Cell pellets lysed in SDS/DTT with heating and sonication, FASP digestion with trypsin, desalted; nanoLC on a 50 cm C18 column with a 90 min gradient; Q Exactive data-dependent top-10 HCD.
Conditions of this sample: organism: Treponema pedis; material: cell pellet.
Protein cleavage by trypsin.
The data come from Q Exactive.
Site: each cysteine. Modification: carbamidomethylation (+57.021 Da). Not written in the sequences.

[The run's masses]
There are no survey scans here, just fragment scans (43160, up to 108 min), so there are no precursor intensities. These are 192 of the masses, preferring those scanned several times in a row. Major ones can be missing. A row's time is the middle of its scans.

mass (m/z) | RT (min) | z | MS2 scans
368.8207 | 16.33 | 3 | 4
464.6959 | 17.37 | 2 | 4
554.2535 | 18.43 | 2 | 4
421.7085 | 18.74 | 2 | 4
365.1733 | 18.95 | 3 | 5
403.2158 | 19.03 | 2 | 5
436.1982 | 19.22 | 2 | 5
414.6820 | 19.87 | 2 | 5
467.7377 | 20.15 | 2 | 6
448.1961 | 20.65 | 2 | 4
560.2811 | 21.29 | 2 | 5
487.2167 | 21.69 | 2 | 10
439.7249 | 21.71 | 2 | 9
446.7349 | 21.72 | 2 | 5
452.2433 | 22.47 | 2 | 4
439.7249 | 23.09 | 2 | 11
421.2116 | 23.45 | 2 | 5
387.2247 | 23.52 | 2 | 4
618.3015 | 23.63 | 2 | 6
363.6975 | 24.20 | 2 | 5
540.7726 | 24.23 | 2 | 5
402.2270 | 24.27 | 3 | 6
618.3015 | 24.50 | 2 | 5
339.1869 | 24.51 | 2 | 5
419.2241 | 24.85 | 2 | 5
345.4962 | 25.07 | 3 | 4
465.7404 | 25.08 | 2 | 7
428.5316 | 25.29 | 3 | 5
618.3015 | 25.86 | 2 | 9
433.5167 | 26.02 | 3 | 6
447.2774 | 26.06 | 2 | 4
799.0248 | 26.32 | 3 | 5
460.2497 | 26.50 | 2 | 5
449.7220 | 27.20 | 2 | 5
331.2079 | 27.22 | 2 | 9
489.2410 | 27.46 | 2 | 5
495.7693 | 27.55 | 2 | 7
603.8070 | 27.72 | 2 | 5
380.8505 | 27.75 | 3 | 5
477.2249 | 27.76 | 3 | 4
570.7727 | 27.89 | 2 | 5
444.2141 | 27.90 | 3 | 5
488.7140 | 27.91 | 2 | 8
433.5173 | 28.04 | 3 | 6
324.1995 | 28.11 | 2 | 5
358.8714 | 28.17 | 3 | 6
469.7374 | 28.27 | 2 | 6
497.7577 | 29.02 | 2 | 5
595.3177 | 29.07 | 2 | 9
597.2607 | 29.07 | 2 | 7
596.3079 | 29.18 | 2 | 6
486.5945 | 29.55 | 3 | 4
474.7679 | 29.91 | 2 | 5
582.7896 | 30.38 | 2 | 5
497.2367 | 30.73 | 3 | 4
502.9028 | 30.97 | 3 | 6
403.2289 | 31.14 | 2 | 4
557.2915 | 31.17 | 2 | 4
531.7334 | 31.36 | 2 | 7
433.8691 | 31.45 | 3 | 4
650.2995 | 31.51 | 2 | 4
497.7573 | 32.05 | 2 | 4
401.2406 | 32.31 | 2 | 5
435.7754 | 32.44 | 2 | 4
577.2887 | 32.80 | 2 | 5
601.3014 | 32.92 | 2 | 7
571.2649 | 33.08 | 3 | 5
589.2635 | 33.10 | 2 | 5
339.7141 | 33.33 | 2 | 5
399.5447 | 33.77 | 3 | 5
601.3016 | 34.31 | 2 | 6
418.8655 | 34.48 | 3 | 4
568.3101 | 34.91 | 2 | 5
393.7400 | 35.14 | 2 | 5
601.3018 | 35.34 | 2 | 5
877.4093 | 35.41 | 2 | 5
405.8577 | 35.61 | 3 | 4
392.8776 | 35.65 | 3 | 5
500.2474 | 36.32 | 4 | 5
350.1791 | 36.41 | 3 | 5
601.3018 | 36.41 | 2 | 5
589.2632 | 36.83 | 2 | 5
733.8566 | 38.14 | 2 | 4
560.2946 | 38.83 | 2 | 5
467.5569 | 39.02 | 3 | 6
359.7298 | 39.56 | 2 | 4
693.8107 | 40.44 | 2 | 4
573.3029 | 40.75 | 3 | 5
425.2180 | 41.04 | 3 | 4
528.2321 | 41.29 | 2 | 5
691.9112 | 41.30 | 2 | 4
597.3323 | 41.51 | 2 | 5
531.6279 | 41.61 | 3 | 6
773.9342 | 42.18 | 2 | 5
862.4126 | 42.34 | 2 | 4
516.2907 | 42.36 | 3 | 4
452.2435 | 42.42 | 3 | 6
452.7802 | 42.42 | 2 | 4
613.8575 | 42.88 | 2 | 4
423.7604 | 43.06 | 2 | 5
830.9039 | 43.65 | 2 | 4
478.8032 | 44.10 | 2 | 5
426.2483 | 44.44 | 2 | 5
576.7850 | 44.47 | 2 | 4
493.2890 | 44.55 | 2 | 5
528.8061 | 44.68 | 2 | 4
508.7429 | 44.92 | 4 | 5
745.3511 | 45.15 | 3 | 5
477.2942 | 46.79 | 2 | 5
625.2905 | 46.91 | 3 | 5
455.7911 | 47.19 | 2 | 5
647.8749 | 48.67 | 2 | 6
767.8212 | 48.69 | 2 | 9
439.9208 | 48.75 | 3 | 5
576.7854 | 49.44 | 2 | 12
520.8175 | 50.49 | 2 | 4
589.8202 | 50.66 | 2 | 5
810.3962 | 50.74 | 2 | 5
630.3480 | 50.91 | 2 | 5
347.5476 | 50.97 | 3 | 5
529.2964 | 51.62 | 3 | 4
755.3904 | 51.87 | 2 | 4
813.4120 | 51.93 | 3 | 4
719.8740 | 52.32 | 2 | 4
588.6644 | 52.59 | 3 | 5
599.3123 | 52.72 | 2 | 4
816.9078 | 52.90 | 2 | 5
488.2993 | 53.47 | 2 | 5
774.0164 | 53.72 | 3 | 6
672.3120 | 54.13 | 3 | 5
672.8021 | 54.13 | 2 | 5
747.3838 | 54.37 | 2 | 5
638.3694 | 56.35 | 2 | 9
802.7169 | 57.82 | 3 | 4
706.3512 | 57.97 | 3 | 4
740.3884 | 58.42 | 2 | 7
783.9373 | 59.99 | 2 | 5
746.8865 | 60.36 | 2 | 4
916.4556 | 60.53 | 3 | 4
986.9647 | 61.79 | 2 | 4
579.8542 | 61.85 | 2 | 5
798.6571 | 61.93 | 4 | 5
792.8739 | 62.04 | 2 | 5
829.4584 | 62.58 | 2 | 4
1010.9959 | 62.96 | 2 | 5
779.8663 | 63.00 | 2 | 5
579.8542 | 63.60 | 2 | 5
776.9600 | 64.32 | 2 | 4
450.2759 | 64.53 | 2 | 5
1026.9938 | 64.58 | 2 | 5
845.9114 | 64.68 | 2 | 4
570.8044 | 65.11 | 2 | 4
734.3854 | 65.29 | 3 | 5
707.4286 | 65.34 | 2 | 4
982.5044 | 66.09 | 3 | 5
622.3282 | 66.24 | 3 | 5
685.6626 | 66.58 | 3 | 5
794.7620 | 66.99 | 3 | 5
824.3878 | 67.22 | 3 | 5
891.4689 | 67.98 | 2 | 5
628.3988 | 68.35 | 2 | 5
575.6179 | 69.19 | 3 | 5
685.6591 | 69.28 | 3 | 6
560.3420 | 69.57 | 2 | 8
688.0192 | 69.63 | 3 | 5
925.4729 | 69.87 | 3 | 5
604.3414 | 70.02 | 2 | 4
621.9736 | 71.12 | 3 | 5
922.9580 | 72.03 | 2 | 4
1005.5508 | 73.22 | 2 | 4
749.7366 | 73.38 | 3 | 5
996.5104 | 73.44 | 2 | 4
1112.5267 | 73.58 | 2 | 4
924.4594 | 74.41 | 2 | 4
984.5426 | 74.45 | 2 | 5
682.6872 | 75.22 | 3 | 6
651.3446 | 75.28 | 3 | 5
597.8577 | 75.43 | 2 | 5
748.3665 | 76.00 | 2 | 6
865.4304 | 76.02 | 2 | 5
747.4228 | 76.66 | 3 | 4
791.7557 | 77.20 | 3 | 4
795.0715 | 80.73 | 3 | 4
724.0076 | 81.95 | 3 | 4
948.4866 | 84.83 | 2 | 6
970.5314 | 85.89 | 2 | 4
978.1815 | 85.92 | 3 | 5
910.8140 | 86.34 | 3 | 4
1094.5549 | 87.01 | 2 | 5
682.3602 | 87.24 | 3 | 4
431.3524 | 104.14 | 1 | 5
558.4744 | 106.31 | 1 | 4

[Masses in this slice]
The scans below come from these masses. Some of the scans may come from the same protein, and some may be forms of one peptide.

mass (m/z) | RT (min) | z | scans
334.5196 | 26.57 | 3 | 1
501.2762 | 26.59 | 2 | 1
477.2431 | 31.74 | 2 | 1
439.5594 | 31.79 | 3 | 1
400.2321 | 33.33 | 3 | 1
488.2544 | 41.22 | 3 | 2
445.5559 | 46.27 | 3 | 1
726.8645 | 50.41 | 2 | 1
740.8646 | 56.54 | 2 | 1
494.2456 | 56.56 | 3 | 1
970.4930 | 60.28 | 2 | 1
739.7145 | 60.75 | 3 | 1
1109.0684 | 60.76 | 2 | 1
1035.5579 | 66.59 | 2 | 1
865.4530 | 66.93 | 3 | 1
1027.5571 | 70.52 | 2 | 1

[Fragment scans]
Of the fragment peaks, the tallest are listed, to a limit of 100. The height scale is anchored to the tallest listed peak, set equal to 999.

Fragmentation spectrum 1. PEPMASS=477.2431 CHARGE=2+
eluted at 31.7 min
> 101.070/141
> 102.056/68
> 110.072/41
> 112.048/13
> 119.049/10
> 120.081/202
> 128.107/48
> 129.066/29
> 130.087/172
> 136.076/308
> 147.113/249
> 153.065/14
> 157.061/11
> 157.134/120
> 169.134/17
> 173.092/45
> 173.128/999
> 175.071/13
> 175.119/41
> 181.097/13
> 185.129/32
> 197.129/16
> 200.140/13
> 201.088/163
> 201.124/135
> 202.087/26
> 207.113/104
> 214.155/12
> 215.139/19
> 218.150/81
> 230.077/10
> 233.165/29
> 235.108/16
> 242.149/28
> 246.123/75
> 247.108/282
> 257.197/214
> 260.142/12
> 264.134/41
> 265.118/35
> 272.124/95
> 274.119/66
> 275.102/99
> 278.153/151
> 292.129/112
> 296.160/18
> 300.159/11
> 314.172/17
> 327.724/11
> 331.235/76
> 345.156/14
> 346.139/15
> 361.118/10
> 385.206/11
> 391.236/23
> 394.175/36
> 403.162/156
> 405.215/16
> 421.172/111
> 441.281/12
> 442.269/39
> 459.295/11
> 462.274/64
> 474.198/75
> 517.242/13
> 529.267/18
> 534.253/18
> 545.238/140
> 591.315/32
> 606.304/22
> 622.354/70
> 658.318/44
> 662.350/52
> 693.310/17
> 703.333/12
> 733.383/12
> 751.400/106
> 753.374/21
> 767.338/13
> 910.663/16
Matches:
1. QYAEALMK	99%
Protein: M18 family aminopeptidase (TPE_0818, S6A870, Treponema pedis)
Peak assignments: y1 147.113, y2 278.153, y3 391.236, y4 462.274, y5 591.315, y5²⁺ 296.160, y6 662.350, b2 292.129, y1-NH3 130.087, y2-H2O 260.142, b2-H2O 274.119, b2-NH3 275.102, b3-H2O 345.156, b3-NH3 346.139, b4-H2O 474.198, b5-H2O 545.238, b6-H2O 658.318, a1 101.070, a2 264.134, internal AEA 272.124, internal EAL 314.172, internal AEAL 385.206, imm. E 102.056, imm. Y 136.076
Looks chimeric with: SLEYQLAK/2 at m/z 476.26, with b2 201.124, y2 218.150, y3 331.235, y4 459.295, y5 622.354, y6 751.400

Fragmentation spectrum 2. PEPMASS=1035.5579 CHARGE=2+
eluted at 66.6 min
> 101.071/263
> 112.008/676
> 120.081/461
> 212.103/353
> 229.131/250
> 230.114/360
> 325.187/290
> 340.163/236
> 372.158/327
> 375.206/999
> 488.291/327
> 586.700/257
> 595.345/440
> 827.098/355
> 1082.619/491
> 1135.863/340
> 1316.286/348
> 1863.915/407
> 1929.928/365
Matches:
1. AGTQLM[Oxidation]LQEPLAALELPMK	60%
Protein: Putative exported beta-lactamase protein (TPE_2035, S6A8V9, Treponema pedis), if the peptide is right
Peak assignments: y3 375.206, y4 488.291, y10 1082.619, b3 230.114, b3-H2O 212.103, b4-H2O 340.163, a2 101.071, internal PLAALE 595.345

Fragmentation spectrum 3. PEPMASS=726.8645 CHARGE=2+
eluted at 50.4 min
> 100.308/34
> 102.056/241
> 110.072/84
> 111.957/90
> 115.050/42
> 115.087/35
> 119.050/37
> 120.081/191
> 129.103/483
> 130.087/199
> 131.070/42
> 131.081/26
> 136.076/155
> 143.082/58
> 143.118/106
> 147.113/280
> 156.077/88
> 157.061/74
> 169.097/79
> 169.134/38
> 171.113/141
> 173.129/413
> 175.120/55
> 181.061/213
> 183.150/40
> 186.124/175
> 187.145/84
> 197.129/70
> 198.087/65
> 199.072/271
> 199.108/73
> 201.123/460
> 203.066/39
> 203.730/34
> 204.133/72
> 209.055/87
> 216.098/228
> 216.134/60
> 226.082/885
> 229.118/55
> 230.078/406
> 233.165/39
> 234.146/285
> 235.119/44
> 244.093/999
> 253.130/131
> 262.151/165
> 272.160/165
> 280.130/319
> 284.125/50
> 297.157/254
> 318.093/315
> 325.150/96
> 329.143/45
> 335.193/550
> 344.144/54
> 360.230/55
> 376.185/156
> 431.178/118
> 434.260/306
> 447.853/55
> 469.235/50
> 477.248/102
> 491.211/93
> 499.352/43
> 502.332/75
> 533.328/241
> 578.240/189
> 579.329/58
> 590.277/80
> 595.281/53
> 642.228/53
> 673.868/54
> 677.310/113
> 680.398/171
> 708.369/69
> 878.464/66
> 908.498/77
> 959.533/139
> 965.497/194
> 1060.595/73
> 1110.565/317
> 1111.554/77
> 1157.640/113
Matches:
1. ENVSDDLFVVTSK	99%
Protein: Putative exported beta-lactamase protein (TPE_2035, S6A8V9, Treponema pedis)
Peak assignments: y1 147.113, y2 234.146, y3 335.193, y4 434.260, y5 533.328, y6 680.398, y8 908.498, y10 1110.565, b2 244.093, y1-H2O 129.103, y1-NH3 130.087, y2-H2O 216.134, b2-H2O 226.082, b3-H2O 325.150, a1 102.056, a2 216.098, internal SDD 318.093, internal DDL 344.144, internal LFV 360.230, internal DLF 376.185, internal SDDL 431.178, internal DDLF 491.211, imm. F 120.081

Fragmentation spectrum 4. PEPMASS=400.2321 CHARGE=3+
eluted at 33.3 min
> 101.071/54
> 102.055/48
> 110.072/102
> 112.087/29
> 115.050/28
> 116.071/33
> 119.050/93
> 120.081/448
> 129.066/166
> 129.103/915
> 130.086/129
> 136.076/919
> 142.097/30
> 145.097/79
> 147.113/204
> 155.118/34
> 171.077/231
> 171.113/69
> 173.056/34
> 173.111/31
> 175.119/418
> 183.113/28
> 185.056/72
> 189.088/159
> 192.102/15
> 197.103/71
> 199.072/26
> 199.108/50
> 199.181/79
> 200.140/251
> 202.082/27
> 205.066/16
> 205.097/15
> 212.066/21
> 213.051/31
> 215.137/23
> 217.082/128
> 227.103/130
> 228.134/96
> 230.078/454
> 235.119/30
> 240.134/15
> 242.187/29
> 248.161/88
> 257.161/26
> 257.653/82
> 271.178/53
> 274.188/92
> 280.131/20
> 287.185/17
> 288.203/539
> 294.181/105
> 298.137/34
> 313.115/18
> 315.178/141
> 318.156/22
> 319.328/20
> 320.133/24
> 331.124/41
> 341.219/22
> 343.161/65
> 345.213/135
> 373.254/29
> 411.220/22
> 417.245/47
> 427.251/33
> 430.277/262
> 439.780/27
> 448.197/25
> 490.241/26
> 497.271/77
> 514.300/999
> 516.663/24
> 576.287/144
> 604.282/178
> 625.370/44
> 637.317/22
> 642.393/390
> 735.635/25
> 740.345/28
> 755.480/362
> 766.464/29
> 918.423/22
Matches:
1. TDNLLKPEIR	99%
Protein: M18 family aminopeptidase (TPE_0818, S6A870, Treponema pedis)
Peak assignments: y1 175.119, y2 288.203, y3 417.245, y4 514.300, y4²⁺ 257.653, y5 642.393, y6 755.480, b2 217.082, b3 331.124, y2-NH3 271.178, y4-NH3 497.271, y5-NH3 625.370, b2-H2O 199.072, b3-H2O 313.115, a2 189.088, internal NLL 341.219, internal DNL 343.161, imm. E 102.055, imm. R-NH3 112.087
Looks chimeric with: GRFEGGYGVVR/3 at m/z 399.54, with y2 274.188, y3 373.254, y4 430.277, b4 490.241, b6 604.282

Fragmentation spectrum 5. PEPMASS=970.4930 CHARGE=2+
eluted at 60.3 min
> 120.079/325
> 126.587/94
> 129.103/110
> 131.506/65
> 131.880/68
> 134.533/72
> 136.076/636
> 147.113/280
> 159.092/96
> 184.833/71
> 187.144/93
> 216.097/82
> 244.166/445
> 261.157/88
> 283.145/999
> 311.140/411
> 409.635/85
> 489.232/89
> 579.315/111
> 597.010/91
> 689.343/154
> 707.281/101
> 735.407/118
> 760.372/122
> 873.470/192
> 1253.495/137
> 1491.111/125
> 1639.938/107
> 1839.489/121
Matches:
1. YFITNNGSAVIAWQMPK	90%
Protein: M18 family aminopeptidase (TPE_0818, S6A870, Treponema pedis)
Peak assignments: y1 147.113, y2 244.166, y5 689.343, y6 760.372, y7 873.470, b2 311.140, y1-H2O 129.103, a2 283.145, internal TN 216.097, imm. F 120.079, imm. Y 136.076, imm. W 159.092

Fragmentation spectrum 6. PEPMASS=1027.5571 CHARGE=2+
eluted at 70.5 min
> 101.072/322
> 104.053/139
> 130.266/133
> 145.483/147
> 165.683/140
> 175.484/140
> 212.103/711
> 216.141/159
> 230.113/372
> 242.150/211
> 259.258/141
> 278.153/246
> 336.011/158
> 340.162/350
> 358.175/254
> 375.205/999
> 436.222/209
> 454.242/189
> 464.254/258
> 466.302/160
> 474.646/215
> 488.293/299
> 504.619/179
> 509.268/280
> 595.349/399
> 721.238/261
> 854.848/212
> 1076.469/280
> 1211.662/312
Matches:
1. AGTQLMLQEPLAALELPMK	90%
Protein: Putative exported beta-lactamase protein (TPE_2035, S6A8V9, Treponema pedis)
Peak assignments: y2 278.153, y3 375.205, y4 488.293, y11 1211.662, b3 230.113, b4 358.175, b3-H2O 212.103, b4-H2O 340.162, a2 101.072, internal QL 242.150, internal PLAAL 466.302, internal PLAALE 595.349, imm. M 104.053

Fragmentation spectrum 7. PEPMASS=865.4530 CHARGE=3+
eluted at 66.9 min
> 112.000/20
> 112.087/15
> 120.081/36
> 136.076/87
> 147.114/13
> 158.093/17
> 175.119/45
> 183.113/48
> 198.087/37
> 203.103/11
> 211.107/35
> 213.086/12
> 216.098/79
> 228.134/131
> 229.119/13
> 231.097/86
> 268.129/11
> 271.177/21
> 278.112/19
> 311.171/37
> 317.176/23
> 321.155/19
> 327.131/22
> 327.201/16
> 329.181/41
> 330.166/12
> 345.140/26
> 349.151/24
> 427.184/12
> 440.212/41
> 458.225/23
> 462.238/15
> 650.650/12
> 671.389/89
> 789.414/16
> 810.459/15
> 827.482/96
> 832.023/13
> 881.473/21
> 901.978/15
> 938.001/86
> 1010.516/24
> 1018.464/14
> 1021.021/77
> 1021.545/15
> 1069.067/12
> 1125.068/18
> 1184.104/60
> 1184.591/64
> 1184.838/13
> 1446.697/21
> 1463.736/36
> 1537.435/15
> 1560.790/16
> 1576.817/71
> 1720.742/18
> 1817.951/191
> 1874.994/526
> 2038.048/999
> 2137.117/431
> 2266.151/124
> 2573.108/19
Matches:
1. LNTEVYGGAILSTWFDRPLSAAGR	90%
Protein: M18 family aminopeptidase (TPE_0818, S6A870, Treponema pedis)
Peak assignments: y1 175.119, y7 671.389, y8 827.482, y13 1463.736, y14 1576.817, y17 1817.951, y18 1874.994, y18²⁺ 938.001, y19 2038.048, y20 2137.117, y20²⁺ 1069.067, y21 2266.151, y22²⁺ 1184.104, b2 228.134, b3 329.181, b4 458.225, y1-NH3 158.093, y8-NH3 810.459, y13-NH3 1446.697, y19-H2O²⁺ 1010.516, y21-NH3²⁺ 1125.068, b2-NH3 211.107, b3-H2O 311.171, b4-H2O 440.212, internal NT-H2O 198.087, internal TE-CO 203.103, internal TE-H2O 213.086, internal NT 216.098, internal EV 229.119, internal TE 231.097, internal YGG 278.112, internal NTE-H2O 327.131, internal TEV 330.166, internal NTE 345.140, internal YGGA 349.151, imm. R-NH3 112.087, imm. F 120.081, imm. Y 136.076

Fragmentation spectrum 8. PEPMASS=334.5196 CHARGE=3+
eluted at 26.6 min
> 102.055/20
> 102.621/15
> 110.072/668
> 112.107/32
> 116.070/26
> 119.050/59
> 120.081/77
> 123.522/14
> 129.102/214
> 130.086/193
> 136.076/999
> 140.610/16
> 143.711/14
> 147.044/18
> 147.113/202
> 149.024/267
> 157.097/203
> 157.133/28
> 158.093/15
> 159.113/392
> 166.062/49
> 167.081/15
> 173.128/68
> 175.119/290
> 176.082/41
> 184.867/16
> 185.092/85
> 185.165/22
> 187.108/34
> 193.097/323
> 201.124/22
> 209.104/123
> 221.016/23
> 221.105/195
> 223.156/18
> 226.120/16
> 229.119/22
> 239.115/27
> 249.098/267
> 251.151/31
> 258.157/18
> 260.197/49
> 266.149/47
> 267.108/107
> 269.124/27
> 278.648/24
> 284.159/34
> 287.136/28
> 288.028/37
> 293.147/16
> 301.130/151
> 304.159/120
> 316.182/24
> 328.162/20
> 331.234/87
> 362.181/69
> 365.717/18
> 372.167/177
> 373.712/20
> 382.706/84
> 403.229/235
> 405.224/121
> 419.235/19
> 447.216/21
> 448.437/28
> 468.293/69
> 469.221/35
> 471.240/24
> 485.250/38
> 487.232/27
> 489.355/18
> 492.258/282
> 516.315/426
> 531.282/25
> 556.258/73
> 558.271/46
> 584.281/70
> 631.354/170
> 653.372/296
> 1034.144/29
Matches:
1. SPSVYHAIK	99%
Protein: M18 family aminopeptidase (TPE_0818, S6A870, Treponema pedis)
Peak assignments: y1 147.113, y2 260.197, y3 331.234, y4 468.293, y5 631.354, y5²⁺ 316.182, y6²⁺ 365.717, b2 185.092, y1-H2O 129.102, y1-NH3 130.086, b2-H2O 167.081, a2 157.097, internal PSV-H2O 266.149, internal PSV 284.159, internal YHA 372.167, internal YHAI 485.250, internal SVYH 487.232, internal PSVYH 584.281, imm. H 110.072, imm. Y 136.076

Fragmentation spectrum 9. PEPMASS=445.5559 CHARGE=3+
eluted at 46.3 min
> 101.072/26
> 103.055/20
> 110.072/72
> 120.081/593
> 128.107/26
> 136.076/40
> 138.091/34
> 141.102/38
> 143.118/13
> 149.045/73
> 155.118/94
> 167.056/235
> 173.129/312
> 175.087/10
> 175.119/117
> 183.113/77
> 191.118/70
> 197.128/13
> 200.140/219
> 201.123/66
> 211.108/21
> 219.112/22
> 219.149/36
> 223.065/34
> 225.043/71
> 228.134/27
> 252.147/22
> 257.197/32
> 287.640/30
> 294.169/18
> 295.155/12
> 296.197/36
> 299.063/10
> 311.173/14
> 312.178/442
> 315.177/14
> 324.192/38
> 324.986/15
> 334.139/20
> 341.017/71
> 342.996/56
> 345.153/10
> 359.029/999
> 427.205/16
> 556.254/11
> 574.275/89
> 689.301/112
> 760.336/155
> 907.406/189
Matches:
1. NLTVFADFDHR	99%
Protein: Putative exported beta-lactamase protein (TPE_2035, S6A8V9, Treponema pedis)
Peak assignments: y1 175.119, y2 312.178, y3 427.205, y4 574.275, y4²⁺ 287.640, y5 689.301, y5²⁺ 345.153, y6 760.336, y7 907.406, b2 228.134, y2-H2O 294.169, y2-NH3 295.155, b2-NH3 211.108, b3-H2O 311.173, a2 200.140, internal TV-CO 173.129, internal TV-H2O 183.113, internal FA-CO 191.118, internal TV 201.123, internal FA 219.112, internal FAD 334.139, imm. H 110.072, imm. F 120.081

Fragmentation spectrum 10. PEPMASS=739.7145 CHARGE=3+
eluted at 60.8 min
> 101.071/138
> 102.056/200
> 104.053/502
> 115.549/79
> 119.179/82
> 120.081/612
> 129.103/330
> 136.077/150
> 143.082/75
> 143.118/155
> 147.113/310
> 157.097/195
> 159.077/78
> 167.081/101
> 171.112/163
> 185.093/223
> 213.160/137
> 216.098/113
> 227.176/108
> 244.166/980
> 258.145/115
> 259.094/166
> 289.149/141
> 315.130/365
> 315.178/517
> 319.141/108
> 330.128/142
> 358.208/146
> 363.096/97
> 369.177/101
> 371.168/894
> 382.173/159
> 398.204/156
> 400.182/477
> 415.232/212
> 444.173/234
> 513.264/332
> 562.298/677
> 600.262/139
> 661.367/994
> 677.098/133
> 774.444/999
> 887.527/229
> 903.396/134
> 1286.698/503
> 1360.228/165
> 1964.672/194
Matches:
1. NAEEVGLSMPSSQIIVFGNPK	99%
Protein: Putative exported beta-lactamase protein (TPE_2035, S6A8V9, Treponema pedis)
Peak assignments: y1 147.113, y2 244.166, y3 358.208, y4 415.232, y5 562.298, y6 661.367, y7 774.444, y8 887.527, y12 1286.698, b3 315.130, b4 444.173, b6 600.262, y1-H2O 129.103, y4-NH3 398.204, internal GL-CO 143.118, internal VG 157.097, internal PS-H2O 167.081, internal GL 171.112, internal PS 185.093, internal IV 213.160, internal SQ 216.098, internal II 227.176, internal GLS 258.145, internal EE 259.094, internal FGN 319.141, internal AEE 330.128, internal PSSQ 400.182, internal PSSQI 513.264, imm. Q 101.071, imm. E 102.056, imm. M 104.053, imm. F 120.081

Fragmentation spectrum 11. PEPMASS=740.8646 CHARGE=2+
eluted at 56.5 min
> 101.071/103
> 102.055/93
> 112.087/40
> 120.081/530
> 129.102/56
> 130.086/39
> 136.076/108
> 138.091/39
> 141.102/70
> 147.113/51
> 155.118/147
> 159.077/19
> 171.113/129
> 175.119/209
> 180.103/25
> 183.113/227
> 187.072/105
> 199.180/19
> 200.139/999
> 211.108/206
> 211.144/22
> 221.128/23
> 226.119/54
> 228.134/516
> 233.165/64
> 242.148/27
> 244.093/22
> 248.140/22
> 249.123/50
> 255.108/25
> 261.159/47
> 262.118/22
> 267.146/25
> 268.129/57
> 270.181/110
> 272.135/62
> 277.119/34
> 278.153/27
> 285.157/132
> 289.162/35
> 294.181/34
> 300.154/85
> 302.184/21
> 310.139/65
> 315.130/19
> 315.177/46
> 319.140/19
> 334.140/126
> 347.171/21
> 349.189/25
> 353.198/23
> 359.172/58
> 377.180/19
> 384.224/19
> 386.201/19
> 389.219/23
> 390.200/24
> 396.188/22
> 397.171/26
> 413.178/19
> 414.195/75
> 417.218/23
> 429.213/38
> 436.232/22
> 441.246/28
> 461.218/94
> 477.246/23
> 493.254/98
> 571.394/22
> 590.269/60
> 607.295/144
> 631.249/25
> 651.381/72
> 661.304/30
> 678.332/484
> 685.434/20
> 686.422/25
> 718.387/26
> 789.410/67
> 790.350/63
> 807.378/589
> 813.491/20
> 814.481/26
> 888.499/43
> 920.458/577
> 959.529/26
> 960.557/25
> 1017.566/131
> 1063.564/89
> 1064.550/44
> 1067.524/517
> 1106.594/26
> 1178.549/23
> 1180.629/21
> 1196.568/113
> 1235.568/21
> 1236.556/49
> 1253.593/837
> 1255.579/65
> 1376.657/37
Matches:
1. NLGEFLEANGFNR	99%
Protein: M18 family aminopeptidase (TPE_0818, S6A870, Treponema pedis)
Peak assignments: y1 175.119, y2 289.162, y3 436.232, y4 493.254, y5 607.295, y6 678.332, y7 807.378, y8 920.458, y9 1067.524, y10 1196.568, y11 1253.593, b2 228.134, b3 285.157, b4 414.195, y2-NH3 272.135, y5-NH3 590.269, y6-NH3 661.304, y7-NH3 790.350, y10-H2O 1178.549, y11-NH3 1236.556, b2-NH3 211.108, b3-H2O 267.146, b3-NH3 268.129, b4-H2O 396.188, b4-NH3 397.171, a2 200.139, a4 386.201, internal GE-CO 159.077, internal LG 171.113, internal GE 187.072, internal FL-CO 233.165, internal EF-CO 249.123, internal FL 261.159, internal FN 262.118, internal EF 277.119, internal LGE 300.154, internal EAN 315.130, internal NGF 319.140, internal GEF 334.140, internal EFL 390.200, imm. E 102.055, imm. R-NH3 112.087, imm. F 120.081

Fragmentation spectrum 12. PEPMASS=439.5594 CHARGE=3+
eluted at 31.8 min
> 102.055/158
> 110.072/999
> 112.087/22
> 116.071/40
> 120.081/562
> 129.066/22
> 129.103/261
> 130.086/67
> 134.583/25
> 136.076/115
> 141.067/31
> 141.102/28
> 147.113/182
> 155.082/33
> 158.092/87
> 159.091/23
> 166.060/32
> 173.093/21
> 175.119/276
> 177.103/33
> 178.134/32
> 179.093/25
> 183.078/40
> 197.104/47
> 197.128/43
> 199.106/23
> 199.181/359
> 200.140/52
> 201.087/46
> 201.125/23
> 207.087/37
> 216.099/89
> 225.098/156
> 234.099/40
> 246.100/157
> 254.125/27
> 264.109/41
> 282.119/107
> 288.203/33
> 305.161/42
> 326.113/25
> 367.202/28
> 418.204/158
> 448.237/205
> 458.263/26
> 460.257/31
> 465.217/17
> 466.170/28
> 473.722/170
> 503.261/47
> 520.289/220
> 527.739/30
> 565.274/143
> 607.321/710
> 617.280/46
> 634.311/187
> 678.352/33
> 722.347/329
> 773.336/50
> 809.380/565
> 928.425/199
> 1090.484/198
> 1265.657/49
Matches:
1. IIGSHSDSPTFR	99%
Protein: M18 family aminopeptidase (TPE_0818, S6A870, Treponema pedis)
Peak assignments: y1 175.119, y4 520.289, y5 607.321, y6 722.347, y7 809.380, y8²⁺ 473.722, y10 1090.484, y1-NH3 158.092, y2-NH3 305.161, y4-NH3 503.261, y8-H2O 928.425, a2 199.181, internal SH-CO 197.104, internal SH-H2O 207.087, internal SH 225.098, internal GSH-H2O 264.109, internal GSH 282.119, imm. H 110.072, imm. R-NH3 112.087, imm. F 120.081

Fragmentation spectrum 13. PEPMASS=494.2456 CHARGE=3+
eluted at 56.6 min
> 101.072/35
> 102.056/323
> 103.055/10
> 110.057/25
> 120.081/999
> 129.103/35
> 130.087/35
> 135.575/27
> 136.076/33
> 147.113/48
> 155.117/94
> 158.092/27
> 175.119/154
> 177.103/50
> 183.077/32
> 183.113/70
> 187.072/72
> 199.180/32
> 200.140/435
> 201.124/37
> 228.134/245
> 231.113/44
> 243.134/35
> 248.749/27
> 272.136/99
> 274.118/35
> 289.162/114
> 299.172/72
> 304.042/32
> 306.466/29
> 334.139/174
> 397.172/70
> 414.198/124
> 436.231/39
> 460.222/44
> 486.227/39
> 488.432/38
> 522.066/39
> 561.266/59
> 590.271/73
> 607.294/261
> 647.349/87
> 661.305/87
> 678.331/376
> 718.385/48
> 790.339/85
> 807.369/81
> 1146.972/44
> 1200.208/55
The same neutral mass as scan 11, at another charge and at about the same time. Recurring here: scan 11's b2, b4, y1, y2, y3, y5, y6 and y7.
Matches:
1. NLGEFLEANGFNR	99%
Protein: M18 family aminopeptidase (TPE_0818, S6A870, Treponema pedis)
Peak assignments: y1 175.119, y2 289.162, y3 436.231, y5 607.294, y6 678.331, y7 807.369, b2 228.134, b4 414.198, b5 561.266, y1-NH3 158.092, y2-NH3 272.136, y5-NH3 590.271, y6-NH3 661.305, b4-NH3 397.172, a2 200.140, internal GE 187.072, internal LE 243.134, internal GEF 334.139, imm. E 102.056, imm. F 120.081

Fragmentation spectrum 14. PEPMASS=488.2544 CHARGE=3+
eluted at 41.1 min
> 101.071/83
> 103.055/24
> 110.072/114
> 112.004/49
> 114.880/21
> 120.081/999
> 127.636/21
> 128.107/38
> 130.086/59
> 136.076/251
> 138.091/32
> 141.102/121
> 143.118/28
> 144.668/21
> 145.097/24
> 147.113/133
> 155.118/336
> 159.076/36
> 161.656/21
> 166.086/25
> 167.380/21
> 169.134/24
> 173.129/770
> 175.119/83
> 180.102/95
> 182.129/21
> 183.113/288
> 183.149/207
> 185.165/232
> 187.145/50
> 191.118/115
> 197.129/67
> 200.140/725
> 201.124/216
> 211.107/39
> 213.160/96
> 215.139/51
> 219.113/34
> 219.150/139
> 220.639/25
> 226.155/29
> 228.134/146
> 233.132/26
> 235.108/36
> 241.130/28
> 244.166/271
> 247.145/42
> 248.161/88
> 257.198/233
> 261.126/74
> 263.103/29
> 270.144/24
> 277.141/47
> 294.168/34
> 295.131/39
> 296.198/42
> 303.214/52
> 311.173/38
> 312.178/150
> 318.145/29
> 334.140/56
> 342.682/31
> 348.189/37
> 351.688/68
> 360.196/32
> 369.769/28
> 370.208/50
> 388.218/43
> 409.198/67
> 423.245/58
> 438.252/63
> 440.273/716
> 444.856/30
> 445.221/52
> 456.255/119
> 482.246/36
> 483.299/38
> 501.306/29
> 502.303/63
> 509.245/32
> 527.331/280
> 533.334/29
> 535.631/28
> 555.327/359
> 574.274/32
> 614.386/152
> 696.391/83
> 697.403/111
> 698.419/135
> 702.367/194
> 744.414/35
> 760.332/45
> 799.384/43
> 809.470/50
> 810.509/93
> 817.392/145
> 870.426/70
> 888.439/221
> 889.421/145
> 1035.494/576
Relative to scan 9, this peptide measures about 128.10 Da heavier. Recurring here: that scan's b2. Shifted by that mass, divided by the ion's charge: scan 9's y1 to 303.214 (y2 here), y2 to 440.273 (y3 here), y4 to 702.367 (y5 here), y4²⁺ to 351.688 (y5²⁺ here), y5 to 817.392 (y6 here).
Matches:
1. NLTVFADFDHRK	99%
Protein: Putative exported beta-lactamase protein (TPE_2035, S6A8V9, Treponema pedis)
Peak assignments: y1 147.113, y2 303.214, y3 440.273, y3²⁺ 220.639, y5 702.367, y5²⁺ 351.688, y6 817.392, y6²⁺ 409.198, y7 888.439, y8 1035.494, b2 228.134, y1-NH3 130.086, y3-NH3 423.245, y5-H2O²⁺ 342.682, y6-H2O 799.384, y7-H2O 870.426, y8-H2O²⁺ 509.245, b2-NH3 211.107, b3-H2O 311.173, a2 200.140, prec-H2O³⁺ 482.246, internal FAD 334.140, internal TVF 348.189, imm. H 110.072, imm. F 120.081
Looks chimeric with: VLM[Oxidation]ILGSPK/2 at m/z 487.29, with b2 213.160, y2 244.166, b3 360.196, y4 388.218, y5 501.306, y6 614.386

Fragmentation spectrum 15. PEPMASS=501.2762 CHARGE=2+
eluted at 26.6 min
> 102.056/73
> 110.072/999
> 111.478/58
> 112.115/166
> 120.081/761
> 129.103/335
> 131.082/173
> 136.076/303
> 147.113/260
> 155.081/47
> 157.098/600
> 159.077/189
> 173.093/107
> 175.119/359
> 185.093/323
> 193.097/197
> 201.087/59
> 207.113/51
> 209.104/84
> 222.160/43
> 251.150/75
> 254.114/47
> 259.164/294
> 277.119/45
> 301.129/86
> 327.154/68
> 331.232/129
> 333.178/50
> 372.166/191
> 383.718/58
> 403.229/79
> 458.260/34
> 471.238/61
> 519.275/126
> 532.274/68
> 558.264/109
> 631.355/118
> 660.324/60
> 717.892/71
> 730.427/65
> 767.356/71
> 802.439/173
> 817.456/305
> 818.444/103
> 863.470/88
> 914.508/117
Same neutral mass as scan 8, in a different charge state and at about the same time. The peaks in common include that scan's b2, y1, y3 and y5.
Matches:
1. SPSVYHAIK	99%
Protein: M18 family aminopeptidase (TPE_0818, S6A870, Treponema pedis)
Peak assignments: y1 147.113, y3 331.232, y5 631.355, y6 730.427, y7 817.456, y8 914.508, b2 185.093, y1-H2O 129.103, b3-H2O 254.114, b6-H2O²⁺ 327.154, a2 157.098, internal HA 209.104, internal YH 301.129, internal YHA 372.166, imm. H 110.072, imm. Y 136.076

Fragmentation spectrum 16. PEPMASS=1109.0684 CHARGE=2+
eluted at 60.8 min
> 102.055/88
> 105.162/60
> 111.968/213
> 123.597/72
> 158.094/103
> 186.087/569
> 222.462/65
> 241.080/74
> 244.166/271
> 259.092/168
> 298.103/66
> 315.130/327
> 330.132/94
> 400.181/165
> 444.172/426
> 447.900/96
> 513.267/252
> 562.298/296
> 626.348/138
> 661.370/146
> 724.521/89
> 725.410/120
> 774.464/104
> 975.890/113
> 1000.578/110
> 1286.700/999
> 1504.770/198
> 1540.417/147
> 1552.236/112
The same neutral mass as scan 10, in a different charge state and at about the same time. Recurring here: scan 10's b3, b4, y2, y5, y6 and y12.
Matches:
1. NAEEVGLSMPSSQIIVFGNPK	90%
Protein: Putative exported beta-lactamase protein (TPE_2035, S6A8V9, Treponema pedis)
Peak assignments: y2 244.166, y5 562.298, y6 661.370, y12 1286.700, y14 1504.770, b2 186.087, b3 315.130, b4 444.172, b3-NH3 298.103, a2 158.094, internal EE-H2O 241.080, internal EE 259.092, internal AEE 330.132, internal PSSQ 400.181, internal PSSQI 513.267, internal PSSQII 626.348, imm. E 102.055

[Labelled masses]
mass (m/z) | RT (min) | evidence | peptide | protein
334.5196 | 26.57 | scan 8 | SPSVYHAIK | M18 family aminopeptidase (S6A870)
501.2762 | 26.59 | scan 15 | SPSVYHAIK | M18 family aminopeptidase (S6A870)
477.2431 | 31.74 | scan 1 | QYAEALMK | M18 family aminopeptidase (S6A870)
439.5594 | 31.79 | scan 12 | IIGSHSDSPTFR | M18 family aminopeptidase (S6A870)
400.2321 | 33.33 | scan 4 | TDNLLKPEIR | M18 family aminopeptidase (S6A870)
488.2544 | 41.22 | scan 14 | NLTVFADFDHRK | Putative exported beta-lactamase protein (S6A8V9)
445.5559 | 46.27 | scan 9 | NLTVFADFDHR | Putative exported beta-lactamase protein (S6A8V9)
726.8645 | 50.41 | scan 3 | ENVSDDLFVVTSK | Putative exported beta-lactamase protein (S6A8V9)
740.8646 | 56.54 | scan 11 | NLGEFLEANGFNR | M18 family aminopeptidase (S6A870)
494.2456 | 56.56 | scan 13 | NLGEFLEANGFNR | M18 family aminopeptidase (S6A870)
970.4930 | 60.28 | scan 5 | YFITNNGSAVIAWQMPK | M18 family aminopeptidase (S6A870)
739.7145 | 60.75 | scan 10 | NAEEVGLSMPSSQIIVFGNPK | Putative exported beta-lactamase protein (S6A8V9)
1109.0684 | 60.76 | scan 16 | NAEEVGLSMPSSQIIVFGNPK | Putative exported beta-lactamase protein (S6A8V9)
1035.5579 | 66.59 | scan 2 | AGTQLM[Oxidation]LQEPLAALELPMK (uncertain) | Putative exported beta-lactamase protein (S6A8V9), if the peptide is right
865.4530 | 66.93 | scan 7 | LNTEVYGGAILSTWFDRPLSAAGR | M18 family aminopeptidase (S6A870)
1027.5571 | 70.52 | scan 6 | AGTQLMLQEPLAALELPMK | Putative exported beta-lactamase protein (S6A8V9)

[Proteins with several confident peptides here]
- Scans 1, 4, 5, 7, 8, 11, 12, 13 and 15: 7 peptides of M18 family aminopeptidase (TPE_0818, S6A870, Treponema pedis). These scans cover residues 4-11, 16-37, 52-68, 78-89, 105-128 and 133-142 of its 432 residues.
- Scans 3, 6, 9, 10, 14 and 16: 5 peptides of Putative exported beta-lactamase protein (TPE_2035, S6A8V9, Treponema pedis). These scans cover residues 20-32 and 50-101 of its 151 residues. Scan 2 may belong here too.